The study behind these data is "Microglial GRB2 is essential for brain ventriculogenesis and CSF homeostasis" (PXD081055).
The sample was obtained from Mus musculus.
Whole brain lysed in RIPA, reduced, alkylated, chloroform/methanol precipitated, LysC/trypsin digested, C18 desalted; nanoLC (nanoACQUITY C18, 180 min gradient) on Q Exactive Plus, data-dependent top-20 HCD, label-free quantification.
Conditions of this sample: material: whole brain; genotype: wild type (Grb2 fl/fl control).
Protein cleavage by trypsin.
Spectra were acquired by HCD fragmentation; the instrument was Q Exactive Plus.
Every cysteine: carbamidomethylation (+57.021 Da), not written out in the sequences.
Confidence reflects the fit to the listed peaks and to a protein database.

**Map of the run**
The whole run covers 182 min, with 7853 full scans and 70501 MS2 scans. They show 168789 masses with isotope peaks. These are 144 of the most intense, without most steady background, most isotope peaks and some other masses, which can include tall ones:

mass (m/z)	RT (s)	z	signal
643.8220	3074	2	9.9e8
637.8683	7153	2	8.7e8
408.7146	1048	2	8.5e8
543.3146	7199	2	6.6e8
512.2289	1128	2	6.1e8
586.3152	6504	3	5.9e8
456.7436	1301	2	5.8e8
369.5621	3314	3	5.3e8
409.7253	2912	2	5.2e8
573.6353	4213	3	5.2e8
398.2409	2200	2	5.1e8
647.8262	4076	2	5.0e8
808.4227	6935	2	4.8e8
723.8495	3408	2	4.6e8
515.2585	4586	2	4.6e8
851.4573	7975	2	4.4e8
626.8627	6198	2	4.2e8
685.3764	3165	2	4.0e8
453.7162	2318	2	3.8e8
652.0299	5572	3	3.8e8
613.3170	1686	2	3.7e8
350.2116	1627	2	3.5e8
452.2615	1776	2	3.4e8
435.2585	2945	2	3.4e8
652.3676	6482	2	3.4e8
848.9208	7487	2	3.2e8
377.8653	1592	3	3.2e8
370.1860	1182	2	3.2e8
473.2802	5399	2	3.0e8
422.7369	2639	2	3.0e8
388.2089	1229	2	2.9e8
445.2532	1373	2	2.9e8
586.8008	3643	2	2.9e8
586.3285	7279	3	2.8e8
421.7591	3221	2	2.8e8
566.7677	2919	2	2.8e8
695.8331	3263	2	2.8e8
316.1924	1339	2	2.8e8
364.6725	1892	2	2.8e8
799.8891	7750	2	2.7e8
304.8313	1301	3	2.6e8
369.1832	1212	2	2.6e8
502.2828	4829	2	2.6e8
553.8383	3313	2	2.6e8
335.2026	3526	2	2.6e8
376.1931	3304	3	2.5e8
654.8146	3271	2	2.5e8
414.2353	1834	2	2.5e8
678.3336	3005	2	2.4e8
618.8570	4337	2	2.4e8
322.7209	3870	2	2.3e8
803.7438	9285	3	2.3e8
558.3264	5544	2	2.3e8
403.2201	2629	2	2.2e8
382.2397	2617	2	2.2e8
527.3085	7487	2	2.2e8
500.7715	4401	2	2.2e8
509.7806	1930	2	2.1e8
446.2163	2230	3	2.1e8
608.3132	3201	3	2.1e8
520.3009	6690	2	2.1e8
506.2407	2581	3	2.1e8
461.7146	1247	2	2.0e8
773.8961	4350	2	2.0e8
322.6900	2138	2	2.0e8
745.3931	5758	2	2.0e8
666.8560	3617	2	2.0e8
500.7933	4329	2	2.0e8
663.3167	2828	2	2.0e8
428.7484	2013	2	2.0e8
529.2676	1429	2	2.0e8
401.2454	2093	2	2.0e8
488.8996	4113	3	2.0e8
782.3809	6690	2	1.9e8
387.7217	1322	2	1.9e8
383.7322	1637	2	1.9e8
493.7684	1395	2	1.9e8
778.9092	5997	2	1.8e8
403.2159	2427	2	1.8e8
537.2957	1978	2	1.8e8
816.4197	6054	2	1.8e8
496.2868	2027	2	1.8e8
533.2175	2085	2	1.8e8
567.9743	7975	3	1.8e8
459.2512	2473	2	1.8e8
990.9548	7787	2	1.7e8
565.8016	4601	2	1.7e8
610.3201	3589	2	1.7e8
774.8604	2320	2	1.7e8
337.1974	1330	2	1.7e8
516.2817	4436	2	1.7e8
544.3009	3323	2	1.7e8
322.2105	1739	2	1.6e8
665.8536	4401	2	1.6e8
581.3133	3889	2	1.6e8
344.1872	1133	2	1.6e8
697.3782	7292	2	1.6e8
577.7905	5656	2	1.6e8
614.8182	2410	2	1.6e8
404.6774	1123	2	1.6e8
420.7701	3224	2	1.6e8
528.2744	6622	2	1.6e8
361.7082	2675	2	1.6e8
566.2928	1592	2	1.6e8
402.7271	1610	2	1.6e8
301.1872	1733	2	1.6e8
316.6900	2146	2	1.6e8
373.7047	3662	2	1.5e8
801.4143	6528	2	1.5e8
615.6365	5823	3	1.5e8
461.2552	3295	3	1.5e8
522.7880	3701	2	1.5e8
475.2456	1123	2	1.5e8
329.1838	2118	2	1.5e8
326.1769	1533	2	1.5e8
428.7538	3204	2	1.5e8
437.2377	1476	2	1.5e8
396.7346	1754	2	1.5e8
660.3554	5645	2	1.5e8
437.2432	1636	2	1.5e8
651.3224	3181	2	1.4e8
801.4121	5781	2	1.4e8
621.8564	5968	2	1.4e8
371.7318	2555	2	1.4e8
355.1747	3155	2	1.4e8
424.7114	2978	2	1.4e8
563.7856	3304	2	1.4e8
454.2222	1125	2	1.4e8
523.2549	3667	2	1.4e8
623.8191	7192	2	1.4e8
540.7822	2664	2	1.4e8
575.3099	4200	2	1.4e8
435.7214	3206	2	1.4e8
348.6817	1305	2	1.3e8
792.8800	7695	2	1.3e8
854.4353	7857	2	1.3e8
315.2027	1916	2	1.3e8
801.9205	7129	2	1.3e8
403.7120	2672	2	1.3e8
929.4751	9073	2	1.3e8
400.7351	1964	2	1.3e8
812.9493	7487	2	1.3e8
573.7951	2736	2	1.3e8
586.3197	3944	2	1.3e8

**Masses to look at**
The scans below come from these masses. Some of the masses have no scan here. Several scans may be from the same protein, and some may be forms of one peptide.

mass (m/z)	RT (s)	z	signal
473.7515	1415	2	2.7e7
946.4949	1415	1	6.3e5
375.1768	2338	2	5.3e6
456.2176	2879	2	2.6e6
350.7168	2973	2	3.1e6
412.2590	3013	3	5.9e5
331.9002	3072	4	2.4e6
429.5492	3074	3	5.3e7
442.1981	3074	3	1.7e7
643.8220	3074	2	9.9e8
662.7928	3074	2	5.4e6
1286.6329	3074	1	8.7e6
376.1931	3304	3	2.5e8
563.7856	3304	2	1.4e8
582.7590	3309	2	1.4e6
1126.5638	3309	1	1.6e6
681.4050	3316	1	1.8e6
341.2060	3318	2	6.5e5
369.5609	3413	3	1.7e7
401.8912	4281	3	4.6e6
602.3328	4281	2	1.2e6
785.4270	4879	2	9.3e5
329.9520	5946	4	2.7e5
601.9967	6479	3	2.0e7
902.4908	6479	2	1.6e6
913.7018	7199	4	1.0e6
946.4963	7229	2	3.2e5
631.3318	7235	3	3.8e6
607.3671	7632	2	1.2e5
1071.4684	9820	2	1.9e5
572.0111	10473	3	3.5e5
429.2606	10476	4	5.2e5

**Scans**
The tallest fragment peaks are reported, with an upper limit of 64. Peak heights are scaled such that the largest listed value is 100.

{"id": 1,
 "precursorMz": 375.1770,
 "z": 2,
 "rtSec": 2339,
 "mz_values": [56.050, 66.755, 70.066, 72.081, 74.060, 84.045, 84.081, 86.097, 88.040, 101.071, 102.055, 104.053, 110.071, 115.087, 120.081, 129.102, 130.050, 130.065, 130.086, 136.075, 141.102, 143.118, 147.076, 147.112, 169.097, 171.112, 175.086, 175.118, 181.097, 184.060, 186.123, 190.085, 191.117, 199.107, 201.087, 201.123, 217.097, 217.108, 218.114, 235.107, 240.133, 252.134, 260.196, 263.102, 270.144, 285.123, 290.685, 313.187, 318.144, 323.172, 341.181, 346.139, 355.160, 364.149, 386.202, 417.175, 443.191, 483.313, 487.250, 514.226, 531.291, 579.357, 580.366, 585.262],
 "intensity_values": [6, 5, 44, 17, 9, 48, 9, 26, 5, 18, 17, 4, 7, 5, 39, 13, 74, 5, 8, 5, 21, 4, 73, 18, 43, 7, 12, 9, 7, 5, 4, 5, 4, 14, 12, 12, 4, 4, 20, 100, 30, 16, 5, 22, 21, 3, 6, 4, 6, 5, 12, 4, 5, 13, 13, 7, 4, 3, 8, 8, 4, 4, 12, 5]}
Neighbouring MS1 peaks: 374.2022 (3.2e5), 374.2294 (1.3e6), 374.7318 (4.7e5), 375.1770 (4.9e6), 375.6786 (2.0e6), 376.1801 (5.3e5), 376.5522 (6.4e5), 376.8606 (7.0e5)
Suggested sequence: DFTPAAQ
Confidence in the match: 0.85
Not ruled out: none of these (0.15)
From: Beta-globin (Hbb-bs, A8DUK4) (or a close relative)
Fragment assignments:
147.08	y1
218.11	y2
386.20	y4
487.25	y5
263.10	b2
364.15	b3
130.05	y1-NH3
201.09	y2-NH3
346.14	b3-H2O
443.19	b4-H2O
514.23	b5-H2O
585.26	b6-H2O
88.04	a1
235.11	a2
141.10	int PA-CO
169.10	int PA
171.11	int TP-CO
181.10	int TP-H2O
199.11	int TP
240.13	int PAA
252.13	int TPA-H2O
270.14	int TPA
341.18	int TPAA
70.07	imm(P)
74.06	imm(T)
84.05	imm(Q-NH3)
101.07	imm(Q)
120.08	imm(F)

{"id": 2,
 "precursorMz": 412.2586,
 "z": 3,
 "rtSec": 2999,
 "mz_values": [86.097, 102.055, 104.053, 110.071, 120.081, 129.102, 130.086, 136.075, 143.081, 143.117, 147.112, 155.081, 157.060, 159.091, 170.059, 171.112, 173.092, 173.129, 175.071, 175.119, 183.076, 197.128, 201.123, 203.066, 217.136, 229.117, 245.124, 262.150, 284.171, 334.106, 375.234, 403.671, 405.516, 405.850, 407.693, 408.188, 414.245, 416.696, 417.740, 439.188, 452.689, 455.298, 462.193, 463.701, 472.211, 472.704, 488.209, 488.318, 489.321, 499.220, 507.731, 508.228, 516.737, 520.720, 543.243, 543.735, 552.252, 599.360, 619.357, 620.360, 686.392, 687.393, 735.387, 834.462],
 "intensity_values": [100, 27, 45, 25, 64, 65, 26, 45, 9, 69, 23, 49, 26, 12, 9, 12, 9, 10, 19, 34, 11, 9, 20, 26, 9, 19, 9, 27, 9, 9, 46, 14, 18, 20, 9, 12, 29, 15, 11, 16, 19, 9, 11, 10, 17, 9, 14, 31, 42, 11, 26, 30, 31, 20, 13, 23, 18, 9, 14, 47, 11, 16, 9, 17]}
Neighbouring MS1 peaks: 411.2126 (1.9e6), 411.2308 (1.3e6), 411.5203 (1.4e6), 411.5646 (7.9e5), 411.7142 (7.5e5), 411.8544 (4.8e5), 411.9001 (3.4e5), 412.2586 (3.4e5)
Suggested sequence: no confident match

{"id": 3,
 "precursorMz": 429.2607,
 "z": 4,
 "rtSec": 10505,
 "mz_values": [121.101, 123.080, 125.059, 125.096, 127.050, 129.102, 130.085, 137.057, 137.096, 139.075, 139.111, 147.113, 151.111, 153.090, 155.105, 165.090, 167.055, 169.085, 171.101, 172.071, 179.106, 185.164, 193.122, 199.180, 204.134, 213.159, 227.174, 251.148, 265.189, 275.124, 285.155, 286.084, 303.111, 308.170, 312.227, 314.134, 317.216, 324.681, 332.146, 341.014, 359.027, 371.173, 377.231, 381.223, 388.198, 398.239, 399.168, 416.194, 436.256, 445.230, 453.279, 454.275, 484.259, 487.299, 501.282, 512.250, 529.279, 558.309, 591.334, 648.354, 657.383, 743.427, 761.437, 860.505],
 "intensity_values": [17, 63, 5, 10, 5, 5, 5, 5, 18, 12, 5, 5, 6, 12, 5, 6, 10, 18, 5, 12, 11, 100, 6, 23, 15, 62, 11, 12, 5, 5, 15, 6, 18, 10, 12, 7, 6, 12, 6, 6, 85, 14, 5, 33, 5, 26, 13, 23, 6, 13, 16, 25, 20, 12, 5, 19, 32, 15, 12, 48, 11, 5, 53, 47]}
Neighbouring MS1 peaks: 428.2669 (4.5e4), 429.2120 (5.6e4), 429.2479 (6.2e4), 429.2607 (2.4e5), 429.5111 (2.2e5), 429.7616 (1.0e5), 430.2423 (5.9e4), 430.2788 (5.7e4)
Suggested sequence: LLGNMIVIVLGHHLGK
Confidence in the match: 0.99
From: Beta-globin (Hbb-bs, A8DUK4)
Fragment assignments:
147.11	y1
204.13	y2
317.22	y3
454.28	y4
591.33	y5
648.35	y6
324.68	y6++
761.44	y7
381.22	y7++
860.51	y8
487.30	y9++
227.17	b2
398.24	b4
529.28	b5
129.10	y1-H2O
130.09	y1-NH3
512.25	b5-NH3
199.18	a2
501.28	a5
285.16	int LGN
303.11	int GNM
308.17	int LGH
312.23	int VIV
332.15	int GHH
416.19	int LGNM
445.23	int LGHH

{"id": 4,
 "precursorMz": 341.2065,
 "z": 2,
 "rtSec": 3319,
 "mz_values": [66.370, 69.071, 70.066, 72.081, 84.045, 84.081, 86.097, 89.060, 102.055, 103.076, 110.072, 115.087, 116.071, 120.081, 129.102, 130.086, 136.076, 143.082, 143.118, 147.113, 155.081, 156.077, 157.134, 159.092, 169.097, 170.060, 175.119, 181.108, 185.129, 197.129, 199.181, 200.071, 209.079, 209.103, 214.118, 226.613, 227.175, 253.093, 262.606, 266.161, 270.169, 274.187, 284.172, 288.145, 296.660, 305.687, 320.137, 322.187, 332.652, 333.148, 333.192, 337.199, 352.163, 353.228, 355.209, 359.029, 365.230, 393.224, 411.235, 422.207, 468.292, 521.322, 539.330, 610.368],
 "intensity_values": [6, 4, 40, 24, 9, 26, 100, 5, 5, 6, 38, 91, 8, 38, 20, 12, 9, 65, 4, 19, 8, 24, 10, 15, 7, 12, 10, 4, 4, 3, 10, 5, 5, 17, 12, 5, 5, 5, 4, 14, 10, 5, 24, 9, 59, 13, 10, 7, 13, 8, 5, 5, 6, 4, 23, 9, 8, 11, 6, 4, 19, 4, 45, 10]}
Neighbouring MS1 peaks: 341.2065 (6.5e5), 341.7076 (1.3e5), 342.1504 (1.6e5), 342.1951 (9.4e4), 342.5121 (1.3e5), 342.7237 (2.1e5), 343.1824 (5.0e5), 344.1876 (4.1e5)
Suggested sequence: AAALAHK
Confidence in the match: 0.99
From: Beta-globin (Hbb-bs, A8DUK4)
Fragment assignments:
147.11	y1
284.17	y2
355.21	y3
468.29	y4
539.33	y5
270.17	y5++
610.37	y6
305.69	y6++
143.08	b2
214.12	b3
129.10	y1-H2O
130.09	y1-NH3
266.16	y2-H2O
337.20	y3-H2O
115.09	a2
157.13	int AL-CO
181.11	int AH-CO
185.13	int AL
209.10	int AH
322.19	int LAH
393.22	int ALAH
84.08	imm(K-NH3)
86.10	imm(L/I)
110.07	imm(H)

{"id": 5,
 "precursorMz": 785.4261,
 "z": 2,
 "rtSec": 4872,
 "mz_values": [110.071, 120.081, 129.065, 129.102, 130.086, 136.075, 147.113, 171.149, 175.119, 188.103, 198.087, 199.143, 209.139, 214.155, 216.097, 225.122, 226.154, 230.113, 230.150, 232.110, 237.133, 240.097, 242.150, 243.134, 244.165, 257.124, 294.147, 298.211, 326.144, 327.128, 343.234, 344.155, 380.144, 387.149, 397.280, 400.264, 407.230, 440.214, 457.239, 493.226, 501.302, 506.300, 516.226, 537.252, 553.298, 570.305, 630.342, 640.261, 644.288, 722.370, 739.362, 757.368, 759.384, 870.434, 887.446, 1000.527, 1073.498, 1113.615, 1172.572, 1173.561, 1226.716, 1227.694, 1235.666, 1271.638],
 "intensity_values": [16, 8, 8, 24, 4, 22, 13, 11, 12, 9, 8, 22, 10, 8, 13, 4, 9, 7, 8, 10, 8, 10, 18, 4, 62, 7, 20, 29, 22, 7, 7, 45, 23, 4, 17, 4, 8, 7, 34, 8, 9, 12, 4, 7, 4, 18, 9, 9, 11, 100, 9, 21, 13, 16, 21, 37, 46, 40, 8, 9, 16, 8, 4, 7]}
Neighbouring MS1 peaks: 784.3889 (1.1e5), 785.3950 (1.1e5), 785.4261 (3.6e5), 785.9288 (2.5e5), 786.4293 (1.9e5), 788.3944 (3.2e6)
Suggested sequence: NTQIIIQEESGIPK
Confidence in the match: 0.99
From: Methylmalonyl-CoA mutase, mitochondrial (Mmut, P16332)
Fragment assignments:
147.11	y1
244.17	y2
501.30	y5
630.34	y6
759.38	y7
887.45	y8
1000.53	y9
1113.62	y10
216.10	b2
344.16	b3
457.24	b4
129.10	y1-H2O
130.09	y1-NH3
226.15	y2-H2O
198.09	b2-H2O
326.14	b3-H2O
327.13	b3-NH3
440.21	b4-NH3
553.30	b5-NH3
188.10	a2
387.15	int QEE

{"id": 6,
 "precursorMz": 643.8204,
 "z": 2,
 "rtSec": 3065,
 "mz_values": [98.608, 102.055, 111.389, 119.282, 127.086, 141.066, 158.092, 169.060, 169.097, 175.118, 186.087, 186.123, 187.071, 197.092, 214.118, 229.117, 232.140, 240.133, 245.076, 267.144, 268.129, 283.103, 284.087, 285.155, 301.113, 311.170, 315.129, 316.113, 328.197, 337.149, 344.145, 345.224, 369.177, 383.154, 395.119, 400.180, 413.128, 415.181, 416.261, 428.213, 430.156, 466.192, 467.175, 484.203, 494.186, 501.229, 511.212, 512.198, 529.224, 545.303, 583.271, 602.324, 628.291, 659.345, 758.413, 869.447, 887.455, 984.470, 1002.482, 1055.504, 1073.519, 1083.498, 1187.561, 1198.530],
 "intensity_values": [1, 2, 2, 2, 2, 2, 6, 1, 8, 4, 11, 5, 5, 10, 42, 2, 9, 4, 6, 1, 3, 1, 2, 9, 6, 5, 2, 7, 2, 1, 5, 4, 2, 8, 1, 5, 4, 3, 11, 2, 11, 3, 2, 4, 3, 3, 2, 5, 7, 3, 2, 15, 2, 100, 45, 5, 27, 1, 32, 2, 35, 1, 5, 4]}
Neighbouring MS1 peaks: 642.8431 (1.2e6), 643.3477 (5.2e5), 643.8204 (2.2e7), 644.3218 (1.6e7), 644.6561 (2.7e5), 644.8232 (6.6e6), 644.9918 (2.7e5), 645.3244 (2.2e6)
Suggested sequence: VNADEVGGEALGR
Confidence in the match: 0.99
From: Beta-globin (Hbb-bs, A8DUK4)
Fragment assignments:
175.12	y1
232.14	y2
345.22	y3
416.26	y4
545.30	y5
602.32	y6
659.35	y7
758.41	y8
887.46	y9
1002.48	y10
1073.52	y11
1187.56	y12
214.12	b2
285.16	b3
400.18	b4
529.22	b5
628.29	b6
1055.50	b11
158.09	y1-NH3
328.20	y3-NH3
869.45	y9-H2O
984.47	y10-H2O
197.09	b2-NH3
267.14	b3-H2O
268.13	b3-NH3
383.15	b4-NH3
511.21	b5-H2O
512.20	b5-NH3
186.12	a2
501.23	a5
186.09	int NA
187.07	int AD
229.12	int EV
245.08	int DE
301.11	int NAD
315.13	int GGEA
316.11	int ADE
344.15	int DEV
415.18	int ADEV
430.16	int NADE
102.06	imm(E)

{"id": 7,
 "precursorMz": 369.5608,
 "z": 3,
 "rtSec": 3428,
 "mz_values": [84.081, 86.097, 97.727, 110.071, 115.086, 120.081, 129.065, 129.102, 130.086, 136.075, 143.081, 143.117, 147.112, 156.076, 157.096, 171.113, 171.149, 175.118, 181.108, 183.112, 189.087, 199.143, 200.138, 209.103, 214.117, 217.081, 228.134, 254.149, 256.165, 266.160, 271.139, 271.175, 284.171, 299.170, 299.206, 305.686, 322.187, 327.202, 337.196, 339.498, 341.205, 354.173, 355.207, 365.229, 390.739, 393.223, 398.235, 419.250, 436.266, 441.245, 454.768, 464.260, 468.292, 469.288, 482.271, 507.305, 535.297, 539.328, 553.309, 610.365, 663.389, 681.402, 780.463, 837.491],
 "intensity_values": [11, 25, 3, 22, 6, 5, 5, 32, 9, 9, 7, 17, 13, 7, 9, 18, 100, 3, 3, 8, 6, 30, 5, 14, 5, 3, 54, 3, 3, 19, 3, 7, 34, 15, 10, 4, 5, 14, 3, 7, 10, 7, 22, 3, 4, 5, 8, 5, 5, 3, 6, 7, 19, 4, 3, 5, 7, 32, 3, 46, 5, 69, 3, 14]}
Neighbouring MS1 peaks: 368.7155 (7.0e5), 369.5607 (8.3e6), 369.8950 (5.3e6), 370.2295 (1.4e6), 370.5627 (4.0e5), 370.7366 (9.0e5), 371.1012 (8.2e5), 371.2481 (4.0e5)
Against scan 4, this peptide measures about 425.26 Da heavier. The peaks in common include scan 4's y1, y2, y3, y4, y5, y6 and y6++.
Suggested sequence: VVAGVAAALAHK
Confidence in the match: 0.99
From: Beta-globin (Hbb-bs, A8DUK4)
Fragment assignments:
147.11	y1
284.17	y2
355.21	y3
468.29	y4
539.33	y5
610.37	y6
305.69	y6++
681.40	y7
341.21	y7++
780.46	y8
390.74	y8++
837.49	y9
419.25	y9++
454.77	y10++
199.14	b2
327.20	b4
129.10	y1-H2O
130.09	y1-NH3
266.16	y2-H2O
337.20	y3-H2O
171.15	a2
299.21	a4
115.09	int AA-CO
129.07	int AG
143.08	int AA
143.12	int VA-CO
157.10	int GV
171.11	int VA
181.11	int AH-CO
209.10	int AH
214.12	int AAA
228.13	int VAG
256.17	int AAL
299.17	int AGVA
322.19	int LAH
393.22	int ALAH
84.08	imm(K-NH3)
86.10	imm(L/I)
110.07	imm(H)

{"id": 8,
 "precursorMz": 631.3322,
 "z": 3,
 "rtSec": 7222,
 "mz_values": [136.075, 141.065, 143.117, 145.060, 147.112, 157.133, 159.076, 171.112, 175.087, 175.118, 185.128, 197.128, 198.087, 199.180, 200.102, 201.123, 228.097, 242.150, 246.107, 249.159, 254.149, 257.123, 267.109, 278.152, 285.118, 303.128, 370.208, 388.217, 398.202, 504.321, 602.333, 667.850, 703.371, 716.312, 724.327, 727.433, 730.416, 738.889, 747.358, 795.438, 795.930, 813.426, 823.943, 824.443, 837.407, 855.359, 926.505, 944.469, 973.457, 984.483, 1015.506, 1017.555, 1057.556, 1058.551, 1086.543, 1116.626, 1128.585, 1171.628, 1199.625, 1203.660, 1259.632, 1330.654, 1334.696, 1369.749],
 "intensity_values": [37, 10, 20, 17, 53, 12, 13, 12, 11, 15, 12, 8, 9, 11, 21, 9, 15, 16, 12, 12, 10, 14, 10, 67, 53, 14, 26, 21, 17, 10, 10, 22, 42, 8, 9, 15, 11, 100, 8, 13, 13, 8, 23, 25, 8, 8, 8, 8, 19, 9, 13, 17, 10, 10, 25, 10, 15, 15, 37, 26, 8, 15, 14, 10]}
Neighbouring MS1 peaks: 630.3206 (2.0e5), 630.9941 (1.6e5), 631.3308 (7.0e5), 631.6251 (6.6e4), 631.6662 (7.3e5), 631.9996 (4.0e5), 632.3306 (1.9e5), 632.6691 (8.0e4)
Suggested sequence: SGTGIAAMSVMRPELIMK
Confidence in the match: 0.99
From: V-type proton ATPase 16 kDa proteolipid subunit c (Atp6v0c, P63082)
Fragment assignments:
147.11	y1
278.15	y2
504.32	y4
730.42	y6
1017.56	y8
1116.63	y9
1203.66	y10
602.33	y10++
1334.70	y11
667.85	y11++
703.37	y12++
738.89	y13++
795.44	y14++
823.94	y15++
145.06	b2
246.11	b3
303.13	b4
1259.63	b13
228.10	b3-H2O
285.12	b4-H2O
398.20	b5-H2O
141.07	int GT-H2O
143.12	int GI-CO
157.13	int IA-CO
159.08	int GT
171.11	int GI
185.13	int IA
242.15	int GIA
824.44	y15++ M+1

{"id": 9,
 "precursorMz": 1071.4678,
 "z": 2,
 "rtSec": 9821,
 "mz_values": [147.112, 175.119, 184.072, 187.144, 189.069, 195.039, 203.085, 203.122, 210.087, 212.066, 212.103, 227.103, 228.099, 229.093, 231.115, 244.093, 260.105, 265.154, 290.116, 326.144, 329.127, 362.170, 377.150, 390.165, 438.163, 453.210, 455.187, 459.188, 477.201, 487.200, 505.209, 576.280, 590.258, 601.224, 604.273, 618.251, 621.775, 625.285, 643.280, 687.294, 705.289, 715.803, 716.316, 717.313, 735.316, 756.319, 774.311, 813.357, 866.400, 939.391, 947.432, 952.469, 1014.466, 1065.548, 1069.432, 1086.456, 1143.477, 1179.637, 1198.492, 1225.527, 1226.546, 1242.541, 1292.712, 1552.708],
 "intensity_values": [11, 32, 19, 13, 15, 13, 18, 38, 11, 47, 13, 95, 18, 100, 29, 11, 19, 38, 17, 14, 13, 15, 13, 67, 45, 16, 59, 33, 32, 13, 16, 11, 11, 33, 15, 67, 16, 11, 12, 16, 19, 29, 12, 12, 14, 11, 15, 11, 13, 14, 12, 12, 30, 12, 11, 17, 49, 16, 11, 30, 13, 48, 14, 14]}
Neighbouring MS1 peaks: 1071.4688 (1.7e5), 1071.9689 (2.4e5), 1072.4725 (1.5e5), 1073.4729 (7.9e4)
Suggested sequence: NNPEYSSFFGVMGASSAMVF
Confidence in the match: 0.99
From: V-type proton ATPase 16 kDa proteolipid subunit c (Atp6v0c, P63082)
Fragment assignments:
265.15	y2
229.09	b2
326.14	b3
455.19	b4
618.25	b5
705.29	b6
939.39	b8
1086.46	b9
1143.48	b10
1242.54	b11
212.07	b2-NH3
438.16	b4-NH3
601.22	b5-NH3
774.31	b7-H2O
1069.43	b9-NH3
1225.53	b11-NH3
590.26	a5
260.11	int MGA
290.12	int SAM
377.15	int SSAM
390.17	int PEY
477.20	int PEYS

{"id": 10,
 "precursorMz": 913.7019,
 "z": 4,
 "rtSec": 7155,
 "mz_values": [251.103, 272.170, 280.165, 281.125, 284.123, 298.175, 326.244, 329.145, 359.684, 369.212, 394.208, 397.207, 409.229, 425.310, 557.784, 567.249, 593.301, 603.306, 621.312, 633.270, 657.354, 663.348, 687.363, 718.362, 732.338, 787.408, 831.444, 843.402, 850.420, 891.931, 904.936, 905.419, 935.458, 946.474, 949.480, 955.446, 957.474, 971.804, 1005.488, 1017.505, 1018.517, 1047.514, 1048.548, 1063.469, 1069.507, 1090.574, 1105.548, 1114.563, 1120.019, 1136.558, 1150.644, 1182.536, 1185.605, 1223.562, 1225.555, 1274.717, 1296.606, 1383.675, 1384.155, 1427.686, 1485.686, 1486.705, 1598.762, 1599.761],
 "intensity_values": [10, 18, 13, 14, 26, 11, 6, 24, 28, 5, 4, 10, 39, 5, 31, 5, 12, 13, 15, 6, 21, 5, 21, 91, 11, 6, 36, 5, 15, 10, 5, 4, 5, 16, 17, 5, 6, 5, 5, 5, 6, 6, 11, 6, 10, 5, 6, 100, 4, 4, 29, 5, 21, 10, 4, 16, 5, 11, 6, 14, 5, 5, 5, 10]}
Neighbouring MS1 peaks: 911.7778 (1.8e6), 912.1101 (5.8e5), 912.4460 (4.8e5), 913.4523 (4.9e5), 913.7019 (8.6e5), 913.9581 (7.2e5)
Suggested sequence: DVNPSILFSSQQEHQDTLALGGQAPADLPPDHPR isolated at M+1
Confidence in the match: 0.85
Not ruled out: none of these (0.15)
From: Auxilin (Dnajc6, Q80TZ3)
Fragment assignments:
272.17	y2
409.23	y3
621.31	y5
718.36	y6
359.68	y6++
831.44	y7
946.47	y8
1017.51	y9
1114.56	y10
557.78	y10++
1185.61	y11
593.30	y11++
1427.69	y14
329.15	b3
603.31	y5-H2O
280.17	int PSI-H2O
284.12	int PAD
298.18	int PSI
397.21	int PADL
1018.52	y9 M+1

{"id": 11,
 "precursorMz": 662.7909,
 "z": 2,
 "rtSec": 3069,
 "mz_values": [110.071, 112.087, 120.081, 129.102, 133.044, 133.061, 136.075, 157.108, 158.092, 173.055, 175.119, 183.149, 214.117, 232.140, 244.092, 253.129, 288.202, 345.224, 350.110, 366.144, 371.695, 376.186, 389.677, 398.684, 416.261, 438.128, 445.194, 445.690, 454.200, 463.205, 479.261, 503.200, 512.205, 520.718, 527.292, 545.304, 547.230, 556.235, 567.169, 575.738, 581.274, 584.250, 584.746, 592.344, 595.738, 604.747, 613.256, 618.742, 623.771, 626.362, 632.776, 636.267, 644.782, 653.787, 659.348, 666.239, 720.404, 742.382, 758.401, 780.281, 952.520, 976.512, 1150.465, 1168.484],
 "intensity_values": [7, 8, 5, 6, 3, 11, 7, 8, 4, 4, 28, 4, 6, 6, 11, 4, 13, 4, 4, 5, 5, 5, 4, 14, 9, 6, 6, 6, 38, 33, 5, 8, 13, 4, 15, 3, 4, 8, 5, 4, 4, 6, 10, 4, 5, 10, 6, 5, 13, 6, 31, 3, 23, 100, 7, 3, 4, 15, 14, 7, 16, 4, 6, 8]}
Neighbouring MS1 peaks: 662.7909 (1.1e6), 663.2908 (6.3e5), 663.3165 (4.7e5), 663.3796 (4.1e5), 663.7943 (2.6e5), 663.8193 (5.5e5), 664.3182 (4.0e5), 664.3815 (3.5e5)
Against scan 6, the neutral mass is about 37.94 Da heavier. Shared peaks include scan 6's b2, y1, y2, y3, y4, y5 and y7. Moved by the same mass: that scan's b5 to 567.17, b6 to 666.24.
Suggested sequence: VNADEVGGEALGR plus a calcium ion in place of two protons (+37.947 Da), site not determined
Confidence in the match: 0.90
From: Beta-globin (Hbb-bs, A8DUK4)
Fragment assignments:
175.12	y1
232.14	y2
345.22	y3
416.26	y4
545.30	y5
659.35	y7
463.21	y9++
520.72	y10++
556.24	y11++
613.26	y12++
214.12	b2
567.17	b5
666.24	b6
780.28	b8
1150.47	b12
157.11	y1-H2O
158.09	y1-NH3
527.29	y5-H2O
454.20	y9-H2O++
512.21	y10-NH3++
547.23	y11-H2O++
604.75	y12-NH3++
653.79	parent-H2O++
244.09	int GGE
112.09	imm(R-NH3)

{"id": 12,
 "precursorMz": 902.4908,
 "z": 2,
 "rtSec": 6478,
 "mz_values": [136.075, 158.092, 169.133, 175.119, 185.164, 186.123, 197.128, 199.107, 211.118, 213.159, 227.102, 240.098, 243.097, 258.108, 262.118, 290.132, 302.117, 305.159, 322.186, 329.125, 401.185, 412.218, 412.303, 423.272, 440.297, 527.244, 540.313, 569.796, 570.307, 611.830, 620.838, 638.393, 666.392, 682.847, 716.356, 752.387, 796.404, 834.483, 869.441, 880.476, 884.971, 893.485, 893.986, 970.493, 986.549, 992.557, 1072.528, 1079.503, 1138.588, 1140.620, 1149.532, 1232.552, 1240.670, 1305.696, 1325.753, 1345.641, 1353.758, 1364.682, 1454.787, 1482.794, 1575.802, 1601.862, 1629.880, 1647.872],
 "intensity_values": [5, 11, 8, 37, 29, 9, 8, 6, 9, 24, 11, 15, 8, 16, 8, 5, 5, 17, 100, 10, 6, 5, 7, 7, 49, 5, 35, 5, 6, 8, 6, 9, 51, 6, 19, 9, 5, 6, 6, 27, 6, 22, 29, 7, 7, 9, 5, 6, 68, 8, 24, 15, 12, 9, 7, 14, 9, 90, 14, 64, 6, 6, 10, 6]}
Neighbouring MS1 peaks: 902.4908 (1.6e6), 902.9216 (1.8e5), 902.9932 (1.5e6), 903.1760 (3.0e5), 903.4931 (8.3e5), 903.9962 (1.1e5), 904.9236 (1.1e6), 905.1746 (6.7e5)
Suggested sequence: LVARPEPATGFTLEFR
Confidence in the match: 0.99
From: Fascin (Fscn1, Q61553)
Fragment assignments:
175.12	y1
322.19	y2
869.44	y7
970.49	y8
1138.59	y10
569.80	y10++
1364.68	y12
682.85	y12++
796.40	y14++
213.16	b2
440.30	b4
666.39	b6
834.48	b8
992.56	b10
570.31	b11++
1240.67	b12
620.84	b12++
1353.76	b13
1482.79	b14
158.09	y1-NH3
305.16	y2-NH3
752.39	y13-NH3++
423.27	b4-NH3
611.83	b12-H2O++
185.16	a2
412.30	a4
638.39	a6
1325.75	a13
893.49	parent-H2O++
893.99	parent-NH3++
199.11	int PE-CO
227.10	int PE

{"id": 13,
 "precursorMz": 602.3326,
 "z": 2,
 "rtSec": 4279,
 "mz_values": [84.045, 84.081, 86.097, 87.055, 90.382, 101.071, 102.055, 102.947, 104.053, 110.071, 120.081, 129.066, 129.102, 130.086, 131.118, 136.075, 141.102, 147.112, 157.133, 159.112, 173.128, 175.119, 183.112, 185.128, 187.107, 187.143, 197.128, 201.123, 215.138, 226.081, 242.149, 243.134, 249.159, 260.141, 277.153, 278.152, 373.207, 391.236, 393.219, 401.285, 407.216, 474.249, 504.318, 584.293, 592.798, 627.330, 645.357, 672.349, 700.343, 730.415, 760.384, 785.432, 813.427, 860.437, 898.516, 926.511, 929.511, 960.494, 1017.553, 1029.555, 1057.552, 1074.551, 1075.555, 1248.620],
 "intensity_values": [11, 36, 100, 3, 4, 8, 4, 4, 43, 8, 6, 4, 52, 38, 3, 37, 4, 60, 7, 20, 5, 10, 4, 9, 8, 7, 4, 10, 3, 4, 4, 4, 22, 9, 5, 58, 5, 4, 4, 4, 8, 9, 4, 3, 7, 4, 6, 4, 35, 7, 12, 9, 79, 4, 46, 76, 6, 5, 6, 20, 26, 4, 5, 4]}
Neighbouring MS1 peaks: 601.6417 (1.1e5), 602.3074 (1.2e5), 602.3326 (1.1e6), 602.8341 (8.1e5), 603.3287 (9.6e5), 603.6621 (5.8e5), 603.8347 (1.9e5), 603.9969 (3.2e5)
Relative to scan 8, the neutral mass is about 688.32 Da lighter. Shared peaks include that scan's y1, y2, y4, y6 and y8.
Suggested sequence: SVMRPELIMK
Confidence in the match: 0.99
From: V-type proton ATPase 16 kDa proteolipid subunit c (Atp6v0c, P63082)
Fragment assignments:
147.11	y1
278.15	y2
391.24	y3
504.32	y4
730.42	y6
1017.55	y8
187.11	b2
474.25	b4
700.34	b6
813.43	b7
407.22	b7++
926.51	b8
1057.55	b9
129.10	y1-H2O
130.09	y1-NH3
260.14	y2-H2O
159.11	a2
672.35	a6
785.43	a7
898.52	a8
1029.56	a9
215.14	int EL-CO
243.13	int EL
84.05	imm(E-H2O)
84.08	imm(K-NH3)
86.10	imm(L/I)
102.06	imm(E)
104.05	imm(M)

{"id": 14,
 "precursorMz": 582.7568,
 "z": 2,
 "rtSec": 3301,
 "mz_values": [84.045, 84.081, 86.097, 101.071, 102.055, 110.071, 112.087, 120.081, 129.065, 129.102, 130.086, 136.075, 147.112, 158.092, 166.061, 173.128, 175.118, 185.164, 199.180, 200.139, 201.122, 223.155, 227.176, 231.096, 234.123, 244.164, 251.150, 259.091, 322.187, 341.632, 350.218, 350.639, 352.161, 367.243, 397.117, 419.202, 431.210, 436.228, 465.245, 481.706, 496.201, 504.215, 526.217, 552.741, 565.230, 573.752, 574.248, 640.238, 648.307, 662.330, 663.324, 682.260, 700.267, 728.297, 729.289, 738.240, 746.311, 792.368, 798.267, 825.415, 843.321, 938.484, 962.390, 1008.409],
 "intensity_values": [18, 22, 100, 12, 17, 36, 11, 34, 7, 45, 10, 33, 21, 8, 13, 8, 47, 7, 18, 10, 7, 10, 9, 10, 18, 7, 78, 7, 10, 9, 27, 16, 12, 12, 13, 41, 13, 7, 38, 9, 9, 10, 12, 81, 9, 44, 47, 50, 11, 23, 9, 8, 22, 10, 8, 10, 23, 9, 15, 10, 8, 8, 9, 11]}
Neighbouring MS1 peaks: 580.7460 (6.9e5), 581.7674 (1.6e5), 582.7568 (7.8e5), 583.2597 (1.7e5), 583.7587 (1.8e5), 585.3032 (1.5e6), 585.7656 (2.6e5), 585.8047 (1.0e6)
Suggested sequence: no confident match

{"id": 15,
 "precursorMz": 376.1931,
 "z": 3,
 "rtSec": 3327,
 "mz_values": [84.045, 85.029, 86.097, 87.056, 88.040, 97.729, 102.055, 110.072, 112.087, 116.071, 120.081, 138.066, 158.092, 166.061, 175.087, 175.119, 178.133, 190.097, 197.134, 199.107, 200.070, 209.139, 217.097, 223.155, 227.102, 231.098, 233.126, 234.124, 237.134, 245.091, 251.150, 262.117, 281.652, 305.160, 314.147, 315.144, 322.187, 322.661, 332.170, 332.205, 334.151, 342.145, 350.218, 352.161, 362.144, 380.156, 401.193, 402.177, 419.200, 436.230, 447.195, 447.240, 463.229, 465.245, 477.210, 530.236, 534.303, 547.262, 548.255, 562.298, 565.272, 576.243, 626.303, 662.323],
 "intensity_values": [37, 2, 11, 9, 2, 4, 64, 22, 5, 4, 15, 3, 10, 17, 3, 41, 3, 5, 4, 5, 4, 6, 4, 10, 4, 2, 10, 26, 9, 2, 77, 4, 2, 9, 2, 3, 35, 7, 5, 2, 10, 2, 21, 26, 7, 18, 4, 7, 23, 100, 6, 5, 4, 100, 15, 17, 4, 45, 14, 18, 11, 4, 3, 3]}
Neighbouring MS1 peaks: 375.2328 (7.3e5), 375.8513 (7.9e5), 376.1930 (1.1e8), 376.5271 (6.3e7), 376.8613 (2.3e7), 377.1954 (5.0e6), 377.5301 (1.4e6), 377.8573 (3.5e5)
Suggested sequence: LHVDPENFR
Confidence in the match: 0.99
From: Beta-globin (Hbb-bs, A8DUK4) (or a close relative)
Fragment assignments:
175.12	y1
322.19	y2
436.23	y3
565.27	y4
662.32	y5
251.15	b2
350.22	b3
465.25	b4
233.13	b4++
562.30	b5
281.65	b5++
158.09	y1-NH3
305.16	y2-NH3
419.20	y3-NH3
547.26	y4-H2O
322.66	y5-H2O++
332.21	b3-H2O
223.16	a2
534.30	a5
199.11	int PE-CO
209.14	int HV-CO
227.10	int PE
234.12	int NF-CO
237.13	int HV
262.12	int NF
352.16	int HVD
84.05	imm(E-H2O)
86.10	imm(L/I)
87.06	imm(N)
88.04	imm(D)
102.06	imm(E)
110.07	imm(H)
112.09	imm(R-NH3)
120.08	imm(F)

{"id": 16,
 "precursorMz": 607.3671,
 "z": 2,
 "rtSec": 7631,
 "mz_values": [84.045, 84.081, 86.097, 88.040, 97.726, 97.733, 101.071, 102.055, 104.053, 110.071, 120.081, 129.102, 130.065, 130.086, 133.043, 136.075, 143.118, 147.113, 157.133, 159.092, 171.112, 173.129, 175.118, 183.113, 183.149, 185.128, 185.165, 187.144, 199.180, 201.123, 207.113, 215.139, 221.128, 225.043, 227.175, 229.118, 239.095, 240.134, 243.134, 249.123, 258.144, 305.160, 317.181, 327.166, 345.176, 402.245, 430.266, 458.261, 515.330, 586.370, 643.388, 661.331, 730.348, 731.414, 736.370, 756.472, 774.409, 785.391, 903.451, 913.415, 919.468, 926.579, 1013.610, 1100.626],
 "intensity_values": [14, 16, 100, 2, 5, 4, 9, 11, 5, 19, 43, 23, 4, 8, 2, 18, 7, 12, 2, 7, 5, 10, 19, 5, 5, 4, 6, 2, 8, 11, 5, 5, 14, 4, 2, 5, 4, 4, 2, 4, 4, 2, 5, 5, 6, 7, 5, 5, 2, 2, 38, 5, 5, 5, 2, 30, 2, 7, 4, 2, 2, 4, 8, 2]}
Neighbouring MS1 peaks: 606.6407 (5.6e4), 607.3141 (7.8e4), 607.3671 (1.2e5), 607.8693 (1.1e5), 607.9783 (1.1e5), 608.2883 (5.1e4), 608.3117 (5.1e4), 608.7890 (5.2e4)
Suggested sequence: LSSGILGAIGLGR
Confidence in the match: 0.99
From: Ectopic P granules protein 5 homolog (Epg5, Q80TA9)
Fragment assignments:
175.12	y1
402.25	y4
515.33	y5
586.37	y6
643.39	y7
756.47	y8
926.58	y10
1013.61	y11
201.12	b2
345.18	b4
458.26	b5
183.11	b2-H2O
327.17	b4-H2O
173.13	a2
317.18	a4
430.27	a5
143.12	int GI-CO
157.13	int AI-CO
171.11	int GI
185.13	int AI
199.18	int IL-CO
227.18	int IL
240.13	int SGI-H2O
258.14	int SGI
86.10	imm(L/I)

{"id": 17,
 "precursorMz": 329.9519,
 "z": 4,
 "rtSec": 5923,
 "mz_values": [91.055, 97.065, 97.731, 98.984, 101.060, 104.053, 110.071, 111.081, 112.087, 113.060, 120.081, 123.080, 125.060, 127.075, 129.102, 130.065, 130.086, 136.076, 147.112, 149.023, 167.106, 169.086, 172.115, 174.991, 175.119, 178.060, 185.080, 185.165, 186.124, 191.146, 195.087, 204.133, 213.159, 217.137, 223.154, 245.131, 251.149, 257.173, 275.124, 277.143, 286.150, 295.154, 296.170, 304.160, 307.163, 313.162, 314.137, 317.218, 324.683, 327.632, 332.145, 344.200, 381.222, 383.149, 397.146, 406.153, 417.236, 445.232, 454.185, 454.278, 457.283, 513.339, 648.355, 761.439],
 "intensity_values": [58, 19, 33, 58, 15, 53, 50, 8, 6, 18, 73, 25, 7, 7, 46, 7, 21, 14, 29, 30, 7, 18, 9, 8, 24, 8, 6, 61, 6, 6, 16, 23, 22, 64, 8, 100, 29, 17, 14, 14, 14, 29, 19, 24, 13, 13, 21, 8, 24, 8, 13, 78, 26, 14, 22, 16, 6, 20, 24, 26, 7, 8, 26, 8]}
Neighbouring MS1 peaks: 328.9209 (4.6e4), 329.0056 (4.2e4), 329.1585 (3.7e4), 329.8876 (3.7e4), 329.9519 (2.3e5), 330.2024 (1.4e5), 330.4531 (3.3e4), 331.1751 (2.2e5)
Compared with scan 3, the neutral mass is about 397.24 Da lighter. Recurring here: scan 3's y1, y2, y3, y4, y6, y6++, y7 and y7++.
Suggested sequence: MIVIVLGHHLGK
Confidence in the match: 0.99
From: Beta-globin (Hbb-bs, A8DUK4)
Fragment assignments:
147.11	y1
204.13	y2
317.22	y3
454.28	y4
296.17	y5++
648.36	y6
324.68	y6++
761.44	y7
381.22	y7++
245.13	b2
344.20	b3
457.28	b4
129.10	y1-H2O
130.09	y1-NH3
186.12	y2-H2O
217.14	a2
332.15	int GHH
445.23	int LGHH
104.05	imm(M)
110.07	imm(H)

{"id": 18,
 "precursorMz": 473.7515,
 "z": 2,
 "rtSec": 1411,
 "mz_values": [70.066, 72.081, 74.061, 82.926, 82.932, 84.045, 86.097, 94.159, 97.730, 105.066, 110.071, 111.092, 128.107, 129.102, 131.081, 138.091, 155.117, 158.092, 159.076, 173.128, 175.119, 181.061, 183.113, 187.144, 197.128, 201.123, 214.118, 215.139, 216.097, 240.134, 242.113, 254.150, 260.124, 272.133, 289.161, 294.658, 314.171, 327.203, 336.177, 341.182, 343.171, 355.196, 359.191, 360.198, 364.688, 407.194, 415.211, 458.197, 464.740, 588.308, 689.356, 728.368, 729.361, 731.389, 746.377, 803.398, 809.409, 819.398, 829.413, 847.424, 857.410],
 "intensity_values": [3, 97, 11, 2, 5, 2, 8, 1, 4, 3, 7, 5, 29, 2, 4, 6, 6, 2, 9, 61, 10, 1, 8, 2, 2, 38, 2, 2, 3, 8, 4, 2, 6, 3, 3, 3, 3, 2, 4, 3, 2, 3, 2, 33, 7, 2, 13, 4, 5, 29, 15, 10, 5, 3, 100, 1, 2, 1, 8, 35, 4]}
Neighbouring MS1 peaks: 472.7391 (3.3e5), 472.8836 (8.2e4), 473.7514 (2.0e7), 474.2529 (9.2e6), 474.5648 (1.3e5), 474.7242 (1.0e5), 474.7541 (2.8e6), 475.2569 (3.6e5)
Suggested sequence: VTGTLDANR
Confidence in the match: 0.99
From: Fascin (Fscn1, Q61553)
Fragment assignments:
175.12	y1
289.16	y2
360.20	y3
588.31	y5
294.66	y5++
689.36	y6
746.38	y7
847.42	y8
201.12	b2
359.19	b4
158.09	y1-NH3
272.13	y2-NH3
343.17	y3-NH3
458.20	y4-NH3
336.18	y6-H2O++
728.37	y7-H2O
364.69	y7-H2O++
829.41	y8-H2O
415.21	y8-H2O++
183.11	b2-H2O
240.13	b3-H2O
341.18	b4-H2O
173.13	a2
464.74	parent-H2O++
131.08	int TG-CO
159.08	int TG
187.14	int TL-CO
197.13	int TL-H2O
215.14	int TL
242.11	int TGT-H2O
260.12	int TGT
72.08	imm(V)
74.06	imm(T)
86.10	imm(L/I)

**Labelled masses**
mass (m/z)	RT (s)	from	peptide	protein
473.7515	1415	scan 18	VTGTLDANR	Fscn1
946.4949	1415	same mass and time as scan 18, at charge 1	VTGTLDANR	Fscn1
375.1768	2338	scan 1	DFTPAAQ	Hbb-bs (or a close relative)
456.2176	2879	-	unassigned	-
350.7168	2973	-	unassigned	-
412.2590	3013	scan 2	unassigned	-
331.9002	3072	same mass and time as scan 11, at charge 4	VNADEVGGEALGR with a calcium ion in place of two protons (+37.947 Da); the site is not settled	Hbb-bs
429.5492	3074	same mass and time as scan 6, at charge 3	VNADEVGGEALGR	Hbb-bs
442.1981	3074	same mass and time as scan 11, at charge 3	VNADEVGGEALGR with a calcium ion in place of two protons (+37.947 Da) (unlocalised)	Hbb-bs
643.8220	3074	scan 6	VNADEVGGEALGR	Hbb-bs
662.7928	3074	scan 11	VNADEVGGEALGR with a calcium ion in place of two protons (+37.947 Da); the site is not settled	Hbb-bs
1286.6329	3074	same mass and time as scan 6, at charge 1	VNADEVGGEALGR	Hbb-bs
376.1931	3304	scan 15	LHVDPENFR	Hbb-bs (or a close relative)
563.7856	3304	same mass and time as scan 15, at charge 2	LHVDPENFR	Hbb-bs (or a close relative)
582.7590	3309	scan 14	unassigned	-
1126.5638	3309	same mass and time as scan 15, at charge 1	LHVDPENFR	Hbb-bs (or a close relative)
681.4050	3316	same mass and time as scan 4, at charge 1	AAALAHK	Hbb-bs
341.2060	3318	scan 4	AAALAHK	Hbb-bs
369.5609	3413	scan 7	VVAGVAAALAHK	Hbb-bs
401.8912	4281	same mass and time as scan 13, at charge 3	SVMRPELIMK	Atp6v0c
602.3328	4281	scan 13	SVMRPELIMK	Atp6v0c
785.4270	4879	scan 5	NTQIIIQEESGIPK	Mmut
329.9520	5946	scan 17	MIVIVLGHHLGK	Hbb-bs
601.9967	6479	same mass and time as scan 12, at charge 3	LVARPEPATGFTLEFR	Fscn1
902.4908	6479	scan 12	LVARPEPATGFTLEFR	Fscn1
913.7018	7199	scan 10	DVNPSILFSSQQEHQDTLALGGQAPADLPPDHPR isolated at M+1	Dnajc6
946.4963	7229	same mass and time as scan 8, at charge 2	SGTGIAAMSVMRPELIMK	Atp6v0c
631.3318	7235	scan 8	SGTGIAAMSVMRPELIMK	Atp6v0c
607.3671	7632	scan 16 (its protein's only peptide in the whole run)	LSSGILGAIGLGR	Epg5 (rests on one peptide)
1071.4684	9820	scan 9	NNPEYSSFFGVMGASSAMVF	Atp6v0c
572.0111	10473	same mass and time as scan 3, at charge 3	LLGNMIVIVLGHHLGK	Hbb-bs
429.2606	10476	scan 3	LLGNMIVIVLGHHLGK	Hbb-bs

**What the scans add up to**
- Scans 1, 3, 4, 6, 7, 11, 15 and 17: 7 peptides of Beta-globin (Hbb-bs, A8DUK4). These scans cover residues 19-31, 97-128 and 134-145 of its 147 residues. 2 of the peptides could also come from a close relative.
- Scans 8, 9 and 13: 3 peptides of V-type proton ATPase 16 kDa proteolipid subunit c (Atp6v0c, P63082). These scans cover residues 6-25 and 37-54 of its 155 residues.
- Scans 12 and 18: 2 peptides of Fascin (Fscn1, Q61553). These scans cover residues 202-217 and 400-408 of its 493 residues.